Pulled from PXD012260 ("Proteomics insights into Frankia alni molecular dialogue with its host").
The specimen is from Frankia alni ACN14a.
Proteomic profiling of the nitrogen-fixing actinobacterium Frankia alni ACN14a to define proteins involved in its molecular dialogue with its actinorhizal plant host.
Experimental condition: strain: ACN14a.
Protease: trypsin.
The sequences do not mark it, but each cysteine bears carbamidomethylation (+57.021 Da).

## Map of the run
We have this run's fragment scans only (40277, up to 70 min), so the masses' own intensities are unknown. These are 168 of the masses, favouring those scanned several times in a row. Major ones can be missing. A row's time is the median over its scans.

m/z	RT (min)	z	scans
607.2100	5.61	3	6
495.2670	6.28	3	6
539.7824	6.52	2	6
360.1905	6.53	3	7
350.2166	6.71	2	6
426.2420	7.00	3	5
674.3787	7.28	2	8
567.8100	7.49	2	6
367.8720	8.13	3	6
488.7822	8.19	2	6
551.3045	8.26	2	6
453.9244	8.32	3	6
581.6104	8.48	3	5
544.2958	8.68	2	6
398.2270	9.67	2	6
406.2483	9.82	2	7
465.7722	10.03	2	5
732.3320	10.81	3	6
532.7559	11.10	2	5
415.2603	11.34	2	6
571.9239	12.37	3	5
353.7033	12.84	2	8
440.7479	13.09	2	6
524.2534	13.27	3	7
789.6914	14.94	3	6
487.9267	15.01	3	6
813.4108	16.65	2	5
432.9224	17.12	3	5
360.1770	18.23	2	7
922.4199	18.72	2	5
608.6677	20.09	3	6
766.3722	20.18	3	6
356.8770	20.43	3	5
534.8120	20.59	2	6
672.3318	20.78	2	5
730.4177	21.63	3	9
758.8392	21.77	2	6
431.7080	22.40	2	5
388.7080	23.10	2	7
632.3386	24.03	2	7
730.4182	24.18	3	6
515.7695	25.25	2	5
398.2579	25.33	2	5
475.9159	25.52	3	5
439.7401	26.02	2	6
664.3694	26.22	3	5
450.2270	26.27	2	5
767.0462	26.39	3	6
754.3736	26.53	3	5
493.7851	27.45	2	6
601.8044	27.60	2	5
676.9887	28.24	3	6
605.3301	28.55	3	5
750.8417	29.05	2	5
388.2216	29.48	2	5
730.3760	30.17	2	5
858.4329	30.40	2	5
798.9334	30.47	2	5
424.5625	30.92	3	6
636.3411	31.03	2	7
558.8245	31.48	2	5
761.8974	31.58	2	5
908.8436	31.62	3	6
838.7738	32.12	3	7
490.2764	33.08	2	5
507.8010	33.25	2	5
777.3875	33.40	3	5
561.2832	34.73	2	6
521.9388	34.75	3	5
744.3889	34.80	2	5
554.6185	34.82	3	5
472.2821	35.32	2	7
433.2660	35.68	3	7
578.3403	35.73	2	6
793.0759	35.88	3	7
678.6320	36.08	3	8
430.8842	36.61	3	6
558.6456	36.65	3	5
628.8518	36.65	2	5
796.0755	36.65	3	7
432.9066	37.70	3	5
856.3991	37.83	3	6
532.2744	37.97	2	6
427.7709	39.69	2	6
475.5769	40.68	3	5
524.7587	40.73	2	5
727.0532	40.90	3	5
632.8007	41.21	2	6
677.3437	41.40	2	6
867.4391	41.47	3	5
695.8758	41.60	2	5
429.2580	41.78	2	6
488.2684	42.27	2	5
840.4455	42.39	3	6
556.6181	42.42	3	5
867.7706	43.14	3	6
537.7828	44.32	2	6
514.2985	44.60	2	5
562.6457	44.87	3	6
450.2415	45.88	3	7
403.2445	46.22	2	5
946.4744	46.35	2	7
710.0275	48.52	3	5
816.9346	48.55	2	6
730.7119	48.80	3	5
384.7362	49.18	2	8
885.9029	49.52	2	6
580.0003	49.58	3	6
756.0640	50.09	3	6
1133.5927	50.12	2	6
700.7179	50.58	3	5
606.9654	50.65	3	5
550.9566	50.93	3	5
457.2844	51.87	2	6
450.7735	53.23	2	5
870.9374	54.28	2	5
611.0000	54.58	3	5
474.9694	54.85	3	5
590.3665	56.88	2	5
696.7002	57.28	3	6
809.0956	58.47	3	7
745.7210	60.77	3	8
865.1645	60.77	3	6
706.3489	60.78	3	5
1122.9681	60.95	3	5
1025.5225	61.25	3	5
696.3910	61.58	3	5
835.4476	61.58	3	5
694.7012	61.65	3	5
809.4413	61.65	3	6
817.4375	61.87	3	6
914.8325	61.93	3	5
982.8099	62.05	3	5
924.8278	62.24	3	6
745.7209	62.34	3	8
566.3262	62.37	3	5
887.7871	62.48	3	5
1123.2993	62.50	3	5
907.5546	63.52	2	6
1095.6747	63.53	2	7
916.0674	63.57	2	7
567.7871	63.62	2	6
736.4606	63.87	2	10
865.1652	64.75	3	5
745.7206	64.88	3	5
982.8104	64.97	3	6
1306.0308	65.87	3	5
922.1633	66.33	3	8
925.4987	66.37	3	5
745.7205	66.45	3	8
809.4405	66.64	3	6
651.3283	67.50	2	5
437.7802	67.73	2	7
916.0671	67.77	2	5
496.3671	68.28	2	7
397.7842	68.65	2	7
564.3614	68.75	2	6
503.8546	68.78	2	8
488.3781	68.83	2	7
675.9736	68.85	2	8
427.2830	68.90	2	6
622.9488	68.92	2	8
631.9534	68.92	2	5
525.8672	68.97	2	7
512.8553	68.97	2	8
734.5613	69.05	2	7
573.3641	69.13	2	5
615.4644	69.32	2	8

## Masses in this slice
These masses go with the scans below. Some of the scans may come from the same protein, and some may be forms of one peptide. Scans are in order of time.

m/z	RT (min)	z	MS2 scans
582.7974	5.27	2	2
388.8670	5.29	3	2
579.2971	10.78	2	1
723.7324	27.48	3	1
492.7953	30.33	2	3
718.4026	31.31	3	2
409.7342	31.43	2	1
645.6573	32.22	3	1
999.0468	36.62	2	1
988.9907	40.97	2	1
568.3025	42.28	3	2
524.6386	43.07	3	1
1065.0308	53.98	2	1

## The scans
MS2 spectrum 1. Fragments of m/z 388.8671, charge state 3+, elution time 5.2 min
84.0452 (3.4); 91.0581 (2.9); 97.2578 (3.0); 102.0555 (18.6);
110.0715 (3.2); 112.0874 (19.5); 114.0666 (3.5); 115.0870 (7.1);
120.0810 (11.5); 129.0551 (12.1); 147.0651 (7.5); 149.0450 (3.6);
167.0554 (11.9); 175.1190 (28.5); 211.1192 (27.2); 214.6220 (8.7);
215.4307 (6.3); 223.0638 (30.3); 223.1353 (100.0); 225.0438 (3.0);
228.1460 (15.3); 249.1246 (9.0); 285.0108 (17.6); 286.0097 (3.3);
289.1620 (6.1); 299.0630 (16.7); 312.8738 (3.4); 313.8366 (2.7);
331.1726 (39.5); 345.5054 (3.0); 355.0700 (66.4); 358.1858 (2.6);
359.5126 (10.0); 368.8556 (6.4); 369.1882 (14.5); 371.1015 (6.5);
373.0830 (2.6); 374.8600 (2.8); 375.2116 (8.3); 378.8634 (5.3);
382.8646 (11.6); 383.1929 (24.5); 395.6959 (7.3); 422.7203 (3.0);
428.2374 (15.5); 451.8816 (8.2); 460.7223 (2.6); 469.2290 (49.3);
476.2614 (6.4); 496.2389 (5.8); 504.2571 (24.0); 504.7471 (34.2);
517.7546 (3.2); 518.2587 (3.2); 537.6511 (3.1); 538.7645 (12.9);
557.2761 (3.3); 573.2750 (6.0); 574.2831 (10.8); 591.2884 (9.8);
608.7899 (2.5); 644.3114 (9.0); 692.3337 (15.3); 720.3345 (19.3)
Annotation:
| m/z | ion |
|---|---|
| 175.1190 | y1 +R |
| 223.1353 | y3²⁺ +NR |
| 331.1726 | y5²⁺ +SE |
| 395.6959 | y6²⁺ +E |
| 469.2290 | y7²⁺ +F |
| 228.1460 | b2 +AR |
| 375.2116 | b3 +F |
| 504.2571 | b4 +E |
| 591.2884 | b5 +S |
| 720.3345 | b6 +E |
| 428.2374 | y3-NH3 |
| 214.6220 | y3-NH3²⁺ |
| 557.2761 | y4-NH3 |
| 644.3114 | y5-NH3 |
| 538.7645 | y8-NH3²⁺ |
| 211.1192 | b2-NH3 |
| 358.1858 | b3-NH3 |
| 573.2750 | b5-H2O |
| 476.2614 | a4 |
| 692.3337 | a6 |
| 382.8646 | precursor-H2O³⁺ |
| 383.1929 | precursor-NH3³⁺ |
| 84.0452 | immonium E-H2O |
| 102.0555 | immonium E |
| 112.0874 | immonium R-NH3 |
| 120.0810 | immonium F |
Candidate sequences:
1. ARFESENRR [near certain, 99%]

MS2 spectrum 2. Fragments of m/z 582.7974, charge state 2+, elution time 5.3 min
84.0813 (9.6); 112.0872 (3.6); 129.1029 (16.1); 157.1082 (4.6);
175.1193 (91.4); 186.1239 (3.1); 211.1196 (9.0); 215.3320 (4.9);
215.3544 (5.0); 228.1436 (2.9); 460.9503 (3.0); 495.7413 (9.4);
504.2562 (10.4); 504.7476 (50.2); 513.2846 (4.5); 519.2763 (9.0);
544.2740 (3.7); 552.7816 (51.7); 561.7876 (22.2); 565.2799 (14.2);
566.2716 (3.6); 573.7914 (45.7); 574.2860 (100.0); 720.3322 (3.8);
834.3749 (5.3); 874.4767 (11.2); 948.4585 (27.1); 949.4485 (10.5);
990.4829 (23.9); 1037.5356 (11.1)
Same neutral mass as scan 1, at another charge and at about the same time. Recurring here: that scan's b2, b4, b6 and y1.
Annotation:
| m/z | ion |
|---|---|
| 175.1193 | y1 +R |
| 228.1436 | b2 +AR |
| 504.2562 | b4 +FE |
| 720.3322 | b6 +SE |
| 834.3749 | b7 +N |
| 990.4829 | b8 +R |
| 495.7413 | b8²⁺ |
| 157.1082 | y1-H2O |
| 211.1196 | b2-NH3 |
| 573.7914 | precursor-H2O²⁺ |
| 574.2860 | precursor-NH3²⁺ |
| 112.0872 | immonium R-NH3 |
Candidate sequences:
1. ARFESENRR [near certain, 98%]

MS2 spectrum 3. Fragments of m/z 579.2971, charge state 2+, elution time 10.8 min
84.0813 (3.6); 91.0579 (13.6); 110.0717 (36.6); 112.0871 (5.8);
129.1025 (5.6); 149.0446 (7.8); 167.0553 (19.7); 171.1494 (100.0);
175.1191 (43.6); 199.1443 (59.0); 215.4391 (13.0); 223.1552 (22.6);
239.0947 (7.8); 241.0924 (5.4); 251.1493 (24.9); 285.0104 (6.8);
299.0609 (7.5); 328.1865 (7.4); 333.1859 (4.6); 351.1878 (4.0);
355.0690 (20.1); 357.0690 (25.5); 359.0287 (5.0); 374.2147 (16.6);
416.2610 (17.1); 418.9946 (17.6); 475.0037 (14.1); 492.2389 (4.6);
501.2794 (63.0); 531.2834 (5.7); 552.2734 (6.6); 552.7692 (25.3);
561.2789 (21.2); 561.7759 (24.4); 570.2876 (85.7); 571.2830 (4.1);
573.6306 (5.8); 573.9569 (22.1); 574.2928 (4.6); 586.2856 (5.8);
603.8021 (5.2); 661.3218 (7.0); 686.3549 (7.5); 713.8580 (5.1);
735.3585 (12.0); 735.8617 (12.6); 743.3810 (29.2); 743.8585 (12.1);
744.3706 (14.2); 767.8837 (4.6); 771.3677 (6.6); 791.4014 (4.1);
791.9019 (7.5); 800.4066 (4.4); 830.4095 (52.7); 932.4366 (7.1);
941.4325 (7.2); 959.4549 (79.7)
Annotation:
| m/z | ion |
|---|---|
| 175.1191 | y1 +R |
| 333.1859 | y3 +SA |
| 501.2794 | y5 +PA |
| 686.3549 | y7 +GQ |
| 743.3810 | y8 +G |
| 830.4095 | y9 +S |
| 959.4549 | y10 +E |
| 199.1443 | b2 +VV |
| 328.1865 | b3 +E |
| 171.1494 | a2 |
| 570.2876 | precursor-H2O²⁺ |
| 112.0871 | immonium R-NH3 |
Candidate sequences:
1. VVESGGQPASAR [near certain, 99%]

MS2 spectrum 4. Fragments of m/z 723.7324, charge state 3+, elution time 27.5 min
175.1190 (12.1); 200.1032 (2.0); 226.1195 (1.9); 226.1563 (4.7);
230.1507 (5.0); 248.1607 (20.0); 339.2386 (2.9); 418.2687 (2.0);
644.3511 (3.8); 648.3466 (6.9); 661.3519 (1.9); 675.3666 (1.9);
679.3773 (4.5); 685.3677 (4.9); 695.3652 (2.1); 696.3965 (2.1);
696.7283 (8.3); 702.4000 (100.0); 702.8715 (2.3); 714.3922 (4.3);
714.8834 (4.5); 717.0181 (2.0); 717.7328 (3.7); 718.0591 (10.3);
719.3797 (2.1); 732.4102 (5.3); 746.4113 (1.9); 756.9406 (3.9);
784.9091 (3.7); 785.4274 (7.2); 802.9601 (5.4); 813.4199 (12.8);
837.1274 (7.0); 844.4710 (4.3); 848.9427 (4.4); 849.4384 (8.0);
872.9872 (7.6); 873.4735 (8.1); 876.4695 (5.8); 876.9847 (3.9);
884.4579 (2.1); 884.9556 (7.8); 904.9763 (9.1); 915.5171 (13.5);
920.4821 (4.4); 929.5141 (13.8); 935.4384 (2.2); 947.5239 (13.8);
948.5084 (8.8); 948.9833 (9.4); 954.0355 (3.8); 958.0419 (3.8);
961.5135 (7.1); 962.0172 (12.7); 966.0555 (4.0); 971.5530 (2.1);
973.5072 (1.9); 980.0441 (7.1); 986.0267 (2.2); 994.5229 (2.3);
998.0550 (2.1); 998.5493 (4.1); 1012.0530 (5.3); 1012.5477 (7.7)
Annotation:
| m/z | ion |
|---|---|
| 248.1607 | y2 +TK |
| 418.2687 | y4 +GI |
| 685.3677 | b7 |
| 813.4199 | b8 +Q |
| 648.3466 | b13²⁺ |
| 746.4113 | b15²⁺ +PV |
| 802.9601 | b16²⁺ +L |
| 876.4695 | b17²⁺ +M(ox) |
| 904.9763 | b18²⁺ +G |
| 961.5135 | b19²⁺ +I |
| 1012.0530 | b20²⁺ +T |
| 230.1507 | y2-H2O |
| 661.3519 | y6-NH3 |
| 948.5084 | y19-H2O²⁺ |
| 948.9833 | y19-NH3²⁺ |
| 998.0550 | y20-H2O²⁺ |
| 998.5493 | y20-NH3²⁺ |
| 785.4274 | a8 |
| 702.4000 | precursor-CH4SO³⁺ |
| 717.7328 | precursor-H2O³⁺ |
| 718.0591 | precursor-NH3³⁺ |
| 962.0172 | b19²⁺ isotope |
| 1012.5477 | b20²⁺ isotope |
Candidate sequences:
1. RVVESGGQPASARPVLM(ox)GITK [very likely, 90%]

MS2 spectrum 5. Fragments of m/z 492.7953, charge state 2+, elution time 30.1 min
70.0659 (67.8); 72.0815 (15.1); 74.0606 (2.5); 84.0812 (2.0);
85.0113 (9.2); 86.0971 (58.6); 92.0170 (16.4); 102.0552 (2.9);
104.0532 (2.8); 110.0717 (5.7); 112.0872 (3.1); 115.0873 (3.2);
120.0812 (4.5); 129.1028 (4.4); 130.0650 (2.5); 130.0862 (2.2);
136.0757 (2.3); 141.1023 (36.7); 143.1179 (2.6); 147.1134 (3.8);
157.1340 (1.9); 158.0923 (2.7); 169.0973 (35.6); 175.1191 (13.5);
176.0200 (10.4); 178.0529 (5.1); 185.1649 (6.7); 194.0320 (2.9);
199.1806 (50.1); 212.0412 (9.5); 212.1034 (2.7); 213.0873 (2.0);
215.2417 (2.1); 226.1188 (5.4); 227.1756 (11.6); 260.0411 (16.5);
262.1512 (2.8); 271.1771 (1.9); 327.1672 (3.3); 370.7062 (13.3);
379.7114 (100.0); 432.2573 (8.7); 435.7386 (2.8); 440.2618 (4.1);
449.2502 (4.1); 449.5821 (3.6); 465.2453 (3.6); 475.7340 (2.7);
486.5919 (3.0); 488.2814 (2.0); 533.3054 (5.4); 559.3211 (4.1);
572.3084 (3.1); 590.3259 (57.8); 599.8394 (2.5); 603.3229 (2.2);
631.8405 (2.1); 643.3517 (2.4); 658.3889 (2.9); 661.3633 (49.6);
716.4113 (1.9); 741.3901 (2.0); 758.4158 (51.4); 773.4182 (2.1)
Annotation:
| m/z | ion |
|---|---|
| 175.1191 | y1 +R |
| 262.1512 | y2 +S |
| 432.2573 | y4 +GI |
| 533.3054 | y5 +T |
| 590.3259 | y6 +G |
| 661.3633 | y7 +A |
| 758.4158 | y8 +P |
| 379.7114 | y8²⁺ |
| 227.1756 | b2 +LI |
| 158.0923 | y1-NH3 |
| 643.3517 | y7-H2O |
| 741.3901 | y8-NH3 |
| 370.7062 | y8-H2O²⁺ |
| 199.1806 | a2 |
| 141.1023 | PA-CO internal |
| 169.0973 | PA internal |
| 226.1188 | PAG internal |
| 327.1672 | PAGT internal |
| 70.0659 | immonium P |
| 74.0606 | immonium T |
| 86.0971 | immonium L/I |
| 112.0872 | immonium R-NH3 |
Candidate sequences:
1. LIPAGTGISR [near certain, 99%]

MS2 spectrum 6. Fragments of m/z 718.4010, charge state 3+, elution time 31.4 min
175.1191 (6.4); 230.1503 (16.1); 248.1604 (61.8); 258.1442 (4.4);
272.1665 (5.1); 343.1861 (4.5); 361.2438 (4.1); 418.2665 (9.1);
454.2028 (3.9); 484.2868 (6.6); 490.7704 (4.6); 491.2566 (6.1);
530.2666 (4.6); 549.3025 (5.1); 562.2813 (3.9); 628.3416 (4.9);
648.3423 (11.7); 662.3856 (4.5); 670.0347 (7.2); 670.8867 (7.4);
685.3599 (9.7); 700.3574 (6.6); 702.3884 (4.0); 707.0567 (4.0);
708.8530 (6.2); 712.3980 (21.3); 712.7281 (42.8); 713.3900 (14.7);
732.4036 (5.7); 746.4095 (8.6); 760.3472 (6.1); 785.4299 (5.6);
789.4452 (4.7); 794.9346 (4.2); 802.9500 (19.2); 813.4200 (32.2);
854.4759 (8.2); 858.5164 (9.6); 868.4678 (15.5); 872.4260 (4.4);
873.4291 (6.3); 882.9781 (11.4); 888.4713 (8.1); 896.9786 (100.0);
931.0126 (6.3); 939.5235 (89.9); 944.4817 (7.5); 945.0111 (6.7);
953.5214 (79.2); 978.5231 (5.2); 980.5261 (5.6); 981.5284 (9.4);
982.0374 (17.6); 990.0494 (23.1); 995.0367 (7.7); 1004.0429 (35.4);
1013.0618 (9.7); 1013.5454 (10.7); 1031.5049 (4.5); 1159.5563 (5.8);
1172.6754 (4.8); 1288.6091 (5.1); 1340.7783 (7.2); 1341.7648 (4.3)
Against scan 4, this peptide measures about 15.99 Da lighter. The peaks in common include scan 4's b7, b8, b13²⁺, b15²⁺, b16²⁺, y2 and y4. Moved by the same mass, divided by the ion's charge: scan 4's b17²⁺ to 868.4678, b18²⁺ to 896.9786, b19²⁺ to 953.5214, b20²⁺ to 1004.0429.
Annotation:
| m/z | ion |
|---|---|
| 248.1604 | y2 +TK |
| 361.2438 | y3 +I |
| 418.2665 | y4 +G |
| 549.3025 | y5 +M |
| 662.3856 | y6 +L |
| 858.5164 | y8 +PV |
| 1172.6754 | y11 +SAR |
| 1340.7783 | y13 +PA |
| 670.8867 | y13²⁺ |
| 484.2868 | b4 |
| 628.3416 | b6 +SG |
| 685.3599 | b7 +G |
| 343.1861 | b7²⁺ |
| 813.4200 | b8 +Q |
| 981.5284 | b10 +PA |
| 491.2566 | b10²⁺ |
| 648.3423 | b13²⁺ +SAR |
| 746.4095 | b15²⁺ +PV |
| 802.9500 | b16²⁺ +L |
| 868.4678 | b17²⁺ +M |
| 896.9786 | b18²⁺ +G |
| 953.5214 | b19²⁺ +I |
| 1004.0429 | b20²⁺ +T |
| 230.1503 | y2-H2O |
| 990.0494 | y20-H2O²⁺ |
| 888.4713 | b18-NH3²⁺ |
| 945.0111 | b19-NH3²⁺ |
| 995.0367 | b20-H2O²⁺ |
| 785.4299 | a8 |
| 712.3980 | precursor-H2O³⁺ |
| 712.7281 | precursor-NH3³⁺ |
Candidate sequences:
1. RVVESGGQPASARPVLMGITK [near certain, 99%]

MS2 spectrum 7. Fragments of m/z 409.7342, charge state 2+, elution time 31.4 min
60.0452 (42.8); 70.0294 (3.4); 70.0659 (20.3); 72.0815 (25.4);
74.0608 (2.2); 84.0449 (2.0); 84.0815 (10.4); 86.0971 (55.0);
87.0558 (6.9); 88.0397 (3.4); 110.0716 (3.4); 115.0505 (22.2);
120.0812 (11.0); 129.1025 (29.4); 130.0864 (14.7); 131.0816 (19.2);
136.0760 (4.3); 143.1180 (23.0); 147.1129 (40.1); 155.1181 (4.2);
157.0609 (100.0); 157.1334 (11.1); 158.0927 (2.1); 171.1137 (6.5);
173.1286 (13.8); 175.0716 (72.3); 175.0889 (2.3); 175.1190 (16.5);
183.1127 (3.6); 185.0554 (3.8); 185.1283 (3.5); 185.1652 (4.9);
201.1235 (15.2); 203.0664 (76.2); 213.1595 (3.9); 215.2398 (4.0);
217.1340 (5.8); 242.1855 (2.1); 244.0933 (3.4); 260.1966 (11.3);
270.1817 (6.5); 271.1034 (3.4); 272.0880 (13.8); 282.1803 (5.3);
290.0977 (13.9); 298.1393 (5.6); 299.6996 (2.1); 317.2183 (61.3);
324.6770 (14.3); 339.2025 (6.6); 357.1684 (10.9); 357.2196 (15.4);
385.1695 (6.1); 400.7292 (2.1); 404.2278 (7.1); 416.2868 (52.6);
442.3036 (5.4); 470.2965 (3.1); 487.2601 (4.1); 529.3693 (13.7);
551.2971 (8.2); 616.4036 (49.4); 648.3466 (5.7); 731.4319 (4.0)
Annotation:
| m/z | ion |
|---|---|
| 147.1129 | y1 +K |
| 260.1966 | y2 +L |
| 317.2183 | y3 +G |
| 416.2868 | y4 +V |
| 529.3693 | y5 +L |
| 616.4036 | y6 +S |
| 731.4319 | y7 +D |
| 203.0664 | b2 +SD |
| 290.0977 | b3 +S |
| 129.1025 | y1-H2O |
| 130.0864 | y1-NH3 |
| 242.1855 | y2-H2O |
| 299.6996 | y6-H2O²⁺ |
| 185.0554 | b2-H2O |
| 272.0880 | b3-H2O |
| 385.1695 | b4-H2O |
| 60.0452 | a1 |
| 175.0716 | a2 |
| 400.7292 | precursor-H2O²⁺ |
| 143.1180 | GL-CO internal |
| 171.1137 | GL internal |
| 173.1286 | SL-CO internal |
| 183.1127 | SL-H2O internal |
| 185.1652 | LV-CO internal |
| 201.1235 | SL internal |
| 213.1595 | LV internal |
| 270.1817 | LVG internal |
| 72.0815 | immonium V |
| 84.0815 | immonium K-NH3 |
| 86.0971 | immonium L/I |
| 88.0397 | immonium D |
Candidate sequences:
1. SDSLVGLK [near certain, 99%]

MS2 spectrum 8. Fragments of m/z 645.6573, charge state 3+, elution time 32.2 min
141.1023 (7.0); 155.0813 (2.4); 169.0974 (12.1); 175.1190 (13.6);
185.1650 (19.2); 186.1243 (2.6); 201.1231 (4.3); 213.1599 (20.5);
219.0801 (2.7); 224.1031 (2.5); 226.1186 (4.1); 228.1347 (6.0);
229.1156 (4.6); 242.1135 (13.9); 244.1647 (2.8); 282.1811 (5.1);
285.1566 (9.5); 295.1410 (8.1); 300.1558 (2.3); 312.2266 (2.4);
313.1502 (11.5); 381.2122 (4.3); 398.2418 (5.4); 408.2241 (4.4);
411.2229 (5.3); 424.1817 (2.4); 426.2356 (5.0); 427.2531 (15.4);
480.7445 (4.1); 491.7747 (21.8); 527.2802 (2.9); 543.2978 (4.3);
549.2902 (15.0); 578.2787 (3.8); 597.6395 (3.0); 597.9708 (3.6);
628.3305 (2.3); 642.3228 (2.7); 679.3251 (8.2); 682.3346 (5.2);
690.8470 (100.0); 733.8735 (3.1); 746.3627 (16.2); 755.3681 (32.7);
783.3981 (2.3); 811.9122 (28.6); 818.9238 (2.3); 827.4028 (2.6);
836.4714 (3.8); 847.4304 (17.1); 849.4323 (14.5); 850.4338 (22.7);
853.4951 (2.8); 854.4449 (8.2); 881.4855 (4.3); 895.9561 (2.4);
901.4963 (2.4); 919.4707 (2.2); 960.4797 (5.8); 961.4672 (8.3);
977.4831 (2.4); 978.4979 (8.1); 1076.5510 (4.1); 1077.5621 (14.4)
Annotation:
| m/z | ion |
|---|---|
| 175.1190 | y1 +R |
| 853.4951 | y8 |
| 427.2531 | y8²⁺ |
| 491.7747 | y9²⁺ +E |
| 549.2902 | y10²⁺ +D |
| 642.3228 | y12²⁺ +AD |
| 690.8470 | y13²⁺ +P |
| 755.3681 | y14²⁺ +E |
| 811.9122 | y15²⁺ +L |
| 847.4304 | y16²⁺ +A |
| 895.9561 | y17²⁺ +P |
| 597.6395 | y17³⁺ |
| 242.1135 | b3 +SGP |
| 313.1502 | b4 +A |
| 426.2356 | b5 +L |
| 186.1243 | y3-H2O²⁺ |
| 836.4714 | y8-NH3 |
| 682.3346 | y13-NH3²⁺ |
| 746.3627 | y14-H2O²⁺ |
| 224.1031 | b3-H2O |
| 295.1410 | b4-H2O |
| 408.2241 | b5-H2O |
| 285.1566 | a4 |
| 398.2418 | a5 |
| 141.1023 | PA-CO internal |
| 155.0813 | GP internal |
| 169.0974 | PA internal |
| 226.1186 | GPA internal |
| 282.1811 | PAL internal |
| 411.2229 | PALE internal |
| 597.9708 | y17³⁺ isotope |
Candidate sequences:
1. SGPALEPADDEPGRGPLTR [near certain, 99%]
Looks chimeric with: IVVQGITGSEGTK, charge 2, m/z 644.86; its peaks: b2 213.1599, b3 312.2266, y6 578.2787, y7 679.3251, y9 849.4323

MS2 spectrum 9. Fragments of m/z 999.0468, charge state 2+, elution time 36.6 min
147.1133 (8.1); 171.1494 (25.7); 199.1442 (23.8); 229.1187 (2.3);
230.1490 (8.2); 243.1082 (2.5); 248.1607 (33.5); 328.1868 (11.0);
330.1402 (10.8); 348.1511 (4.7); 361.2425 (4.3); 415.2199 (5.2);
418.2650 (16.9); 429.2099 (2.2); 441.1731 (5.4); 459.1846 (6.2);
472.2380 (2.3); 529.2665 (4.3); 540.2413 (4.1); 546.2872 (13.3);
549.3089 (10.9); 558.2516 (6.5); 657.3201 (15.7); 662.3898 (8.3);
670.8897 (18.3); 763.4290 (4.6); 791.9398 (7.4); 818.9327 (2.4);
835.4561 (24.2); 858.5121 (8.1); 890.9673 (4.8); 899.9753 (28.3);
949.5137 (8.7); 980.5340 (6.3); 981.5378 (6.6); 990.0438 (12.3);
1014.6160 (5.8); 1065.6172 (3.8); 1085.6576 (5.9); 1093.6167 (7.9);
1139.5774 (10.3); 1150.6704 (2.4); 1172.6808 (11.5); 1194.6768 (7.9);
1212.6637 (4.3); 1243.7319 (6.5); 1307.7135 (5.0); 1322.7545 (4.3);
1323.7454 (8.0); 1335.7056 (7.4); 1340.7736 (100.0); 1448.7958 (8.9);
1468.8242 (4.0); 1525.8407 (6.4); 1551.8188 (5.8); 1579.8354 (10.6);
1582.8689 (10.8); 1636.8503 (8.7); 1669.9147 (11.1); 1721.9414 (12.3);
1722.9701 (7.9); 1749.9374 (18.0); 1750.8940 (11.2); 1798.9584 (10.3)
Compared with scan 6, this peptide measures about 156.10 Da lighter. The peaks in common include scan 6's y3, y4, y5, y6, y8, y11, y13 and y13²⁺. Moved by the same mass, divided by the ion's charge: that scan's b4 to 328.1868 (b3 here), b6 to 472.2380 (b5 here), b7 to 529.2665 (b6 here), b8 to 657.3201 (b7 here), b18²⁺ to 818.9327 (b17²⁺ here).
Annotation:
| m/z | ion |
|---|---|
| 147.1133 | y1 +K |
| 248.1607 | y2 +T |
| 361.2425 | y3 +I |
| 418.2650 | y4 +G |
| 549.3089 | y5 +M |
| 662.3898 | y6 +L |
| 858.5121 | y8 +PV |
| 1014.6160 | y9 +R |
| 1085.6576 | y10 +A |
| 1172.6808 | y11 +S |
| 1243.7319 | y12 +A |
| 1340.7736 | y13 +P |
| 670.8897 | y13²⁺ |
| 1468.8242 | y14 +Q |
| 1525.8407 | y15 +G |
| 763.4290 | y15²⁺ |
| 1582.8689 | y16 +G |
| 791.9398 | y16²⁺ |
| 1669.9147 | y17 +S |
| 835.4561 | y17²⁺ |
| 1798.9584 | y18 +E |
| 899.9753 | y18²⁺ |
| 949.5137 | y19²⁺ +V |
| 199.1442 | b2 +VV |
| 328.1868 | b3 +E |
| 415.2199 | b4 +S |
| 472.2380 | b5 +G |
| 529.2665 | b6 +G |
| 657.3201 | b7 +Q |
| 1139.5774 | b12 |
| 1335.7056 | b14 +PV |
| 1448.7958 | b15 +L |
| 1579.8354 | b16 +M |
| 1636.8503 | b17 +G |
| 818.9327 | b17²⁺ |
| 1749.9374 | b18 +I |
| 230.1490 | y2-H2O |
| 1322.7545 | y13-H2O |
| 1323.7454 | y13-NH3 |
| 890.9673 | y18-H2O²⁺ |
| 171.1494 | a2 |
| 1307.7135 | a14 |
| 1721.9414 | a18 |
| 990.0438 | precursor-H2O²⁺ |
| 229.1187 | VE internal |
| 243.1082 | GGQ internal |
| 330.1402 | SGGQ internal |
Candidate sequences:
1. VVESGGQPASARPVLMGITK [near certain, 99%]

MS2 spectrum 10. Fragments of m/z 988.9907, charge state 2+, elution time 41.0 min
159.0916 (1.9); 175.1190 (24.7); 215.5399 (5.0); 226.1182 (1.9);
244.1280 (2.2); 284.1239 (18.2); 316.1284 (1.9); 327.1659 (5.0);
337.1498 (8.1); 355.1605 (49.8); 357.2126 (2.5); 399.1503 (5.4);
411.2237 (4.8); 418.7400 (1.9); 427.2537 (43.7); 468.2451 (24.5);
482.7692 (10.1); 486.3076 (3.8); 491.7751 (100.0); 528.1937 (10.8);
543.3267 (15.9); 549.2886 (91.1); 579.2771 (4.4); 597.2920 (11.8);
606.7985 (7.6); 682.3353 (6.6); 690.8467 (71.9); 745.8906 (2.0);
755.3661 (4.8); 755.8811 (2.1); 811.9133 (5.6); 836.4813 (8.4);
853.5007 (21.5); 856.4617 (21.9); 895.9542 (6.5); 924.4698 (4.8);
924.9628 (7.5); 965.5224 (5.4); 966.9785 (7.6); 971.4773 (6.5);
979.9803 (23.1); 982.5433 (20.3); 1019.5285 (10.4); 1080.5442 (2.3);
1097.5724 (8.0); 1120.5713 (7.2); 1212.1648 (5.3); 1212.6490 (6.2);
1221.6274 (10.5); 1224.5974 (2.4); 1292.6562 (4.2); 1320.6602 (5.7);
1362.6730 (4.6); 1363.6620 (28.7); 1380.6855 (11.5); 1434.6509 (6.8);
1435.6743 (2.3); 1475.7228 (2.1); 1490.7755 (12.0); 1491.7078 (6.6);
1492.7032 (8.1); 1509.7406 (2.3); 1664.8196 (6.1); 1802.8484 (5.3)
Relative to scan 8, the neutral mass is about 42.02 Da heavier. Shared peaks include that scan's y1, y8, y9²⁺, y10²⁺, y13²⁺, y14²⁺, y15²⁺ and y17²⁺. Shifted by that mass: scan 8's b3 to 284.1239, b4 to 355.1605, b5 to 468.2451.
Annotation:
| m/z | ion |
|---|---|
| 175.1190 | y1 +R |
| 486.3076 | y4 +PLT |
| 543.3267 | y5 +G |
| 853.5007 | y8 +PGR |
| 982.5433 | y9 +E |
| 491.7751 | y9²⁺ |
| 1097.5724 | y10 +D |
| 549.2886 | y10²⁺ |
| 606.7985 | y11²⁺ +D |
| 1380.6855 | y13 +PA |
| 690.8467 | y13²⁺ |
| 1509.7406 | y14 +E |
| 755.3661 | y14²⁺ |
| 811.9133 | y15²⁺ +L |
| 895.9542 | y17²⁺ +PA |
| 924.4698 | y18²⁺ +G |
| 284.1239 | b3 +(ac)-SGP |
| 355.1605 | b4 +A |
| 468.2451 | b5 +L |
| 597.2920 | b6 +E |
| 1434.6509 | b14 |
| 1802.8484 | b18 |
| 836.4813 | y8-NH3 |
| 965.5224 | y9-NH3 |
| 482.7692 | y9-H2O²⁺ |
| 1080.5442 | y10-NH3 |
| 1362.6730 | y13-H2O |
| 1363.6620 | y13-NH3 |
| 682.3353 | y13-NH3²⁺ |
| 1491.7078 | y14-H2O |
| 1492.7032 | y14-NH3 |
| 337.1498 | b4-H2O |
| 579.2771 | b6-H2O |
| 327.1659 | a4 |
| 979.9803 | precursor-H2O²⁺ |
| 226.1182 | GPA internal |
| 399.1503 | PADD internal |
| 411.2237 | PALE internal |
| 528.1937 | PADDE internal |
Candidate sequences:
1. (ac)-SGPALEPADDEPGRGPLTR [near certain, 99%]

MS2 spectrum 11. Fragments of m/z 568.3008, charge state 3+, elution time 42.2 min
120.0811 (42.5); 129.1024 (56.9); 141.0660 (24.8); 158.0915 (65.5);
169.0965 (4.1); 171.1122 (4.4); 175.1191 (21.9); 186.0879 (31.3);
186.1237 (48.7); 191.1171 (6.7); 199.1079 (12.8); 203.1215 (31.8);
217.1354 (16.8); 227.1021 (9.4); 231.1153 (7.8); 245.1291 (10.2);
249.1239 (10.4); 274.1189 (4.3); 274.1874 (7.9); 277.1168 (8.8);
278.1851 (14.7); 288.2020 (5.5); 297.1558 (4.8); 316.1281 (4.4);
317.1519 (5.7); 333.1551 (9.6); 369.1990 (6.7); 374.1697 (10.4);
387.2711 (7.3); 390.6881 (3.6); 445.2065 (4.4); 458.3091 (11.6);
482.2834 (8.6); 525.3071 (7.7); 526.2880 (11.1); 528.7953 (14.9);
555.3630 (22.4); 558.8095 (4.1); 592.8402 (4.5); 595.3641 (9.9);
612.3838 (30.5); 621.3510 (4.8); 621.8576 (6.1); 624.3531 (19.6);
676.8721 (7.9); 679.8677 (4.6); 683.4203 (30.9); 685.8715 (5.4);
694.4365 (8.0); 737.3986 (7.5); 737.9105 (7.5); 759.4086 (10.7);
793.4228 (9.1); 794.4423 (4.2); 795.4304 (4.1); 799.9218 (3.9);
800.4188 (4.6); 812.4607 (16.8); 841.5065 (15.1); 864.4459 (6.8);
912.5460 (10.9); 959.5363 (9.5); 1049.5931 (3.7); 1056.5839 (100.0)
Annotation:
| m/z | ion |
|---|---|
| 175.1191 | y1 +R |
| 288.2020 | y2 +L |
| 387.2711 | y3 +V |
| 458.3091 | y4 +A |
| 555.3630 | y5 +P |
| 278.1851 | y5²⁺ |
| 612.3838 | y6 +G |
| 683.4203 | y7 +A |
| 812.4607 | y8 +E |
| 959.5363 | y9 +F |
| 1056.5839 | y10 +P |
| 528.7953 | y10²⁺ |
| 592.8402 | y11²⁺ +K |
| 621.3510 | y12²⁺ +G |
| 685.8715 | y13²⁺ +E |
| 759.4086 | y14²⁺ +F |
| 186.0879 | b2 +NA |
| 333.1551 | b3 +F |
| 595.3641 | y6-NH3 |
| 794.4423 | y8-H2O |
| 795.4304 | y8-NH3 |
| 676.8721 | y13-H2O²⁺ |
| 316.1281 | b3-NH3 |
| 158.0915 | a2 |
| 169.0965 | PA internal |
| 171.1122 | AV internal |
| 186.1237 | GK internal |
| 217.1354 | PF-CO internal |
| 245.1291 | PF internal |
| 249.1239 | FE-CO internal |
| 277.1168 | FE internal |
| 297.1558 | AGPA internal |
| 374.1697 | PFE internal |
| 445.2065 | PFEA internal |
| 120.0811 | immonium F |
| 621.8576 | y12²⁺ isotope |
Candidate sequences:
1. NAFEGKPFEAGPAVLR [near certain, 99%]
Looks chimeric with: MVPEPTHAFVLLGHR, charge 3, m/z 568.64; its peaks: b2 231.1153, y3 369.1990, y4 482.2834, y6 694.4365, y7 841.5065, y8 912.5460, y9 1049.5931

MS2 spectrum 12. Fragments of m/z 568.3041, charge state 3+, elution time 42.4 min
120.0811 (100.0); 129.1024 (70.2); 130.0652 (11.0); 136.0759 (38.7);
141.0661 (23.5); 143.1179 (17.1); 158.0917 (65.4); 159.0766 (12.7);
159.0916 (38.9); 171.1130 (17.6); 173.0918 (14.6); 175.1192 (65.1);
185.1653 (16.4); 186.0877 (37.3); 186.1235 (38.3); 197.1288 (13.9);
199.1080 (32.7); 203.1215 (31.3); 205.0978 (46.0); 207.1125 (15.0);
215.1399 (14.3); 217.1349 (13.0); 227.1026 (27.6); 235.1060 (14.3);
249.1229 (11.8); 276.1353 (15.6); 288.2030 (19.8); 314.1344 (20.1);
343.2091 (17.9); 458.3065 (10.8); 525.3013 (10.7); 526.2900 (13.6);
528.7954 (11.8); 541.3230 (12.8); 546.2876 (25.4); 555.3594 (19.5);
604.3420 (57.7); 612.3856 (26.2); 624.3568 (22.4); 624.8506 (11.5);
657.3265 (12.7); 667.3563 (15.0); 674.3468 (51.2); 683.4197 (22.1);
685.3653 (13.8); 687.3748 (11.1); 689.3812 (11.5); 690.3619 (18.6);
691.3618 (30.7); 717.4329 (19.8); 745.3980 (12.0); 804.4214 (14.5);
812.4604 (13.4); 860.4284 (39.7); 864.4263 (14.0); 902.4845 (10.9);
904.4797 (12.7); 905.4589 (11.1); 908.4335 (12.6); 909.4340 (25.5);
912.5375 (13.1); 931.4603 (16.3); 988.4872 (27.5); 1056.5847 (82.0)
Same precursor as scan 11 and at about the same time. The peaks in common include that scan's y2, y4, y5, y6, y7, y8, y10 and y10²⁺.
Annotation:
| m/z | ion |
|---|---|
| 175.1192 | y1 +R |
| 288.2030 | y2 +L |
| 458.3065 | y4 +AV |
| 555.3594 | y5 +P |
| 612.3856 | y6 +G |
| 683.4197 | y7 +A |
| 812.4604 | y8 +E |
| 1056.5847 | y10 +PF |
| 528.7954 | y10²⁺ |
| 186.0877 | b2 +NA |
| 158.0917 | a2 |
| 120.0811 | immonium F |
Candidate sequences:
1. NAFEGKPFEAGPAVLR [near certain, 99%]

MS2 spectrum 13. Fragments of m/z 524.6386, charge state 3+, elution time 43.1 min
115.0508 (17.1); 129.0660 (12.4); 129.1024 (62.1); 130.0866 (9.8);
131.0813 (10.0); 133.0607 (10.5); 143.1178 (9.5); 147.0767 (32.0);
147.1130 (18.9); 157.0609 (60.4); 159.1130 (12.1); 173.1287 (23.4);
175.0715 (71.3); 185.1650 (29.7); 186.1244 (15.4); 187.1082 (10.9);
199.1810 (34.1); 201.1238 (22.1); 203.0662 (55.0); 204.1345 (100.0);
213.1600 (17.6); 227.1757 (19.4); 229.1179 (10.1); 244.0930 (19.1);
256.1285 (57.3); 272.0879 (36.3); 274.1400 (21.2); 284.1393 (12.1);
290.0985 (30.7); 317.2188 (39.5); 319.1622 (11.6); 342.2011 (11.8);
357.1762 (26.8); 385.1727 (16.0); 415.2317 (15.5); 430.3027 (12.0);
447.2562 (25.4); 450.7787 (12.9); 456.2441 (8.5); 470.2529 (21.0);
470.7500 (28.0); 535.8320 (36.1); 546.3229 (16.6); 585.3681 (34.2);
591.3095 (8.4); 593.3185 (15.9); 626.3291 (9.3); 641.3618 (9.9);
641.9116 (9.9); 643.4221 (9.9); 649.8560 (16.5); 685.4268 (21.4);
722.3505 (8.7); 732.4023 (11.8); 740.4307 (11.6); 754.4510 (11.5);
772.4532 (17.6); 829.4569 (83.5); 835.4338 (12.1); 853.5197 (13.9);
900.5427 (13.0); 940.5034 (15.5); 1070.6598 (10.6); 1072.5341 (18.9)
Against scan 7, the neutral mass is about 753.44 Da heavier. The peaks in common include that scan's b2, b3 and y1. Shifted by that mass: that scan's y3 to 1070.6598 (y10 here).
Annotation:
| m/z | ion |
|---|---|
| 147.1130 | y1 +K |
| 204.1345 | y2 +G |
| 317.2188 | y3 +I |
| 159.1130 | y3²⁺ |
| 430.3027 | y4 +I |
| 772.4532 | y7 +ENV |
| 450.7787 | y8²⁺ +K |
| 1070.6598 | y10 +GL |
| 535.8320 | y10²⁺ |
| 585.3681 | y11²⁺ +V |
| 641.9116 | y12²⁺ +L |
| 685.4268 | y13²⁺ +S |
| 203.0662 | b2 +SD |
| 290.0985 | b3 +S |
| 129.1024 | y1-H2O |
| 130.0866 | y1-NH3 |
| 186.1244 | y2-H2O |
| 187.1082 | y2-NH3 |
| 754.4510 | y7-H2O |
| 272.0879 | b3-H2O |
| 385.1727 | b4-H2O |
| 456.2441 | b9-H2O²⁺ |
| 175.0715 | a2 |
| 173.1287 | SL-CO internal |
| 185.1650 | LV-CO internal |
| 199.1810 | II-CO internal |
| 201.1238 | SL internal |
| 213.1600 | LV internal |
| 227.1757 | II internal |
| 244.0930 | EN internal |
Candidate sequences:
1. SDSLVGLKENVIIGK [near certain, 99%]

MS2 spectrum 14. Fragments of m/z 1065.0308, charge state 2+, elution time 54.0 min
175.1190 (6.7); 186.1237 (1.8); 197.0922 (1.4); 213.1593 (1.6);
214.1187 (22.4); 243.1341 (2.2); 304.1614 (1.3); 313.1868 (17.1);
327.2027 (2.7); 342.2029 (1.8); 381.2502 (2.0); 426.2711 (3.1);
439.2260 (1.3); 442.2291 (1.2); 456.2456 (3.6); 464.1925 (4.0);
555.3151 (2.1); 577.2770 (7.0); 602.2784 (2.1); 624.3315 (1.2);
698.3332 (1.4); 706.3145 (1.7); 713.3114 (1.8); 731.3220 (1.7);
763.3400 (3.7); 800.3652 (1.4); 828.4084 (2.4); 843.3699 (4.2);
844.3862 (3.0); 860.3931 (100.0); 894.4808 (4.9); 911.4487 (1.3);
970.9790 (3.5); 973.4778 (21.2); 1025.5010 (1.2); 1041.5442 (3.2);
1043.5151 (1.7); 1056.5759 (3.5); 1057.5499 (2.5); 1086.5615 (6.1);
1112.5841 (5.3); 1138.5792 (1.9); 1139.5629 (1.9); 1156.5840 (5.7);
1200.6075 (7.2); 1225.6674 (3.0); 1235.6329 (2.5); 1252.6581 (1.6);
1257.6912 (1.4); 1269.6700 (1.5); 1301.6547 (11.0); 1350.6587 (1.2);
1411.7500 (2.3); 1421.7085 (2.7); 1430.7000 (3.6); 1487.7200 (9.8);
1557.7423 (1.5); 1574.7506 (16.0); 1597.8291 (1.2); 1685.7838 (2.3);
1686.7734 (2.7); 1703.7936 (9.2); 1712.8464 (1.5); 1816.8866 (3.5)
Annotation:
| m/z | ion |
|---|---|
| 175.1190 | y1 +R |
| 304.1614 | y2 +E |
| 464.1925 | y3 +C |
| 577.2770 | y4 +L |
| 706.3145 | y5 +E |
| 763.3400 | y6 +G |
| 860.3931 | y7 +P |
| 973.4778 | y8 +L |
| 1086.5615 | y9 +L |
| 1200.6075 | y10 +N |
| 1301.6547 | y11 +T |
| 1430.7000 | y12 +E |
| 1487.7200 | y13 +G |
| 1574.7506 | y14 +S |
| 1703.7936 | y15 +E |
| 1816.8866 | y16 +L |
| 214.1187 | b2 +VN |
| 313.1868 | b3 +V |
| 426.2711 | b4 +L |
| 555.3151 | b5 +E |
| 828.4084 | b8 +SGE |
| 1156.5840 | b11 +TNL |
| 1269.6700 | b12 +L |
| 843.3699 | y7-NH3 |
| 1685.7838 | y15-H2O |
| 1686.7734 | y15-NH3 |
| 197.0922 | b2-NH3 |
| 624.3315 | b6-H2O |
| 911.4487 | b9-H2O |
| 1138.5792 | b11-H2O |
| 1139.5629 | b11-NH3 |
| 186.1237 | a2 |
| 213.1593 | VL internal |
| 243.1341 | LE internal |
| 327.2027 | NVL internal |
| 342.2029 | VLE internal |
| 381.2502 | LLPG internal |
| 456.2456 | NVLE internal |
Candidate sequences:
1. VNVLESGETNLLPGELCER [near certain, 99%]

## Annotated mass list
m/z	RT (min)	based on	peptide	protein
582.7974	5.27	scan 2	ARFESENRR	rpoC
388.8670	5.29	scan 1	ARFESENRR	rpoC
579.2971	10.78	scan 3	VVESGGQPASAR	rpoC
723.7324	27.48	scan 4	RVVESGGQPASARPVLM(ox)GITK	rpoC
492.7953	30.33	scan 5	LIPAGTGISR	rpoC
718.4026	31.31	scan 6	RVVESGGQPASARPVLMGITK	rpoC
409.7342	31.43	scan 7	SDSLVGLK	rpoC
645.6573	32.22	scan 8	SGPALEPADDEPGRGPLTR	Probable phosphoglycerate mutase (Phosphoglyceromutase) (PGAM) (Q0RS02)
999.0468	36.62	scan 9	VVESGGQPASARPVLMGITK	rpoC
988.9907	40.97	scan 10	(ac)-SGPALEPADDEPGRGPLTR	Probable phosphoglycerate mutase (Phosphoglyceromutase) (PGAM) (Q0RS02)
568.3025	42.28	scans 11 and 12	NAFEGKPFEAGPAVLR	Probable phosphoglycerate mutase (Phosphoglyceromutase) (PGAM) (Q0RS02)
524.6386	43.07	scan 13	SDSLVGLKENVIIGK	rpoC
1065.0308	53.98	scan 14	VNVLESGETNLLPGELCER	rpoC

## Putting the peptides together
- Scans 1, 2, 3, 4, 5, 6, 7, 9, 13 and 14: 8 peptides of DNA-directed RNA polymerase subunit beta' (rpoC, Q0RRS9). These scans cover residues 1140-1187 and 1217-1241 of its 1296 residues.
- Scans 8, 10, 11 and 12: 2 peptides of Probable phosphoglycerate mutase (Phosphoglyceromutase) (PGAM) (FRAAL0998, Q0RS02). These scans cover residues 2-20 and 102-117 of its 226 residues.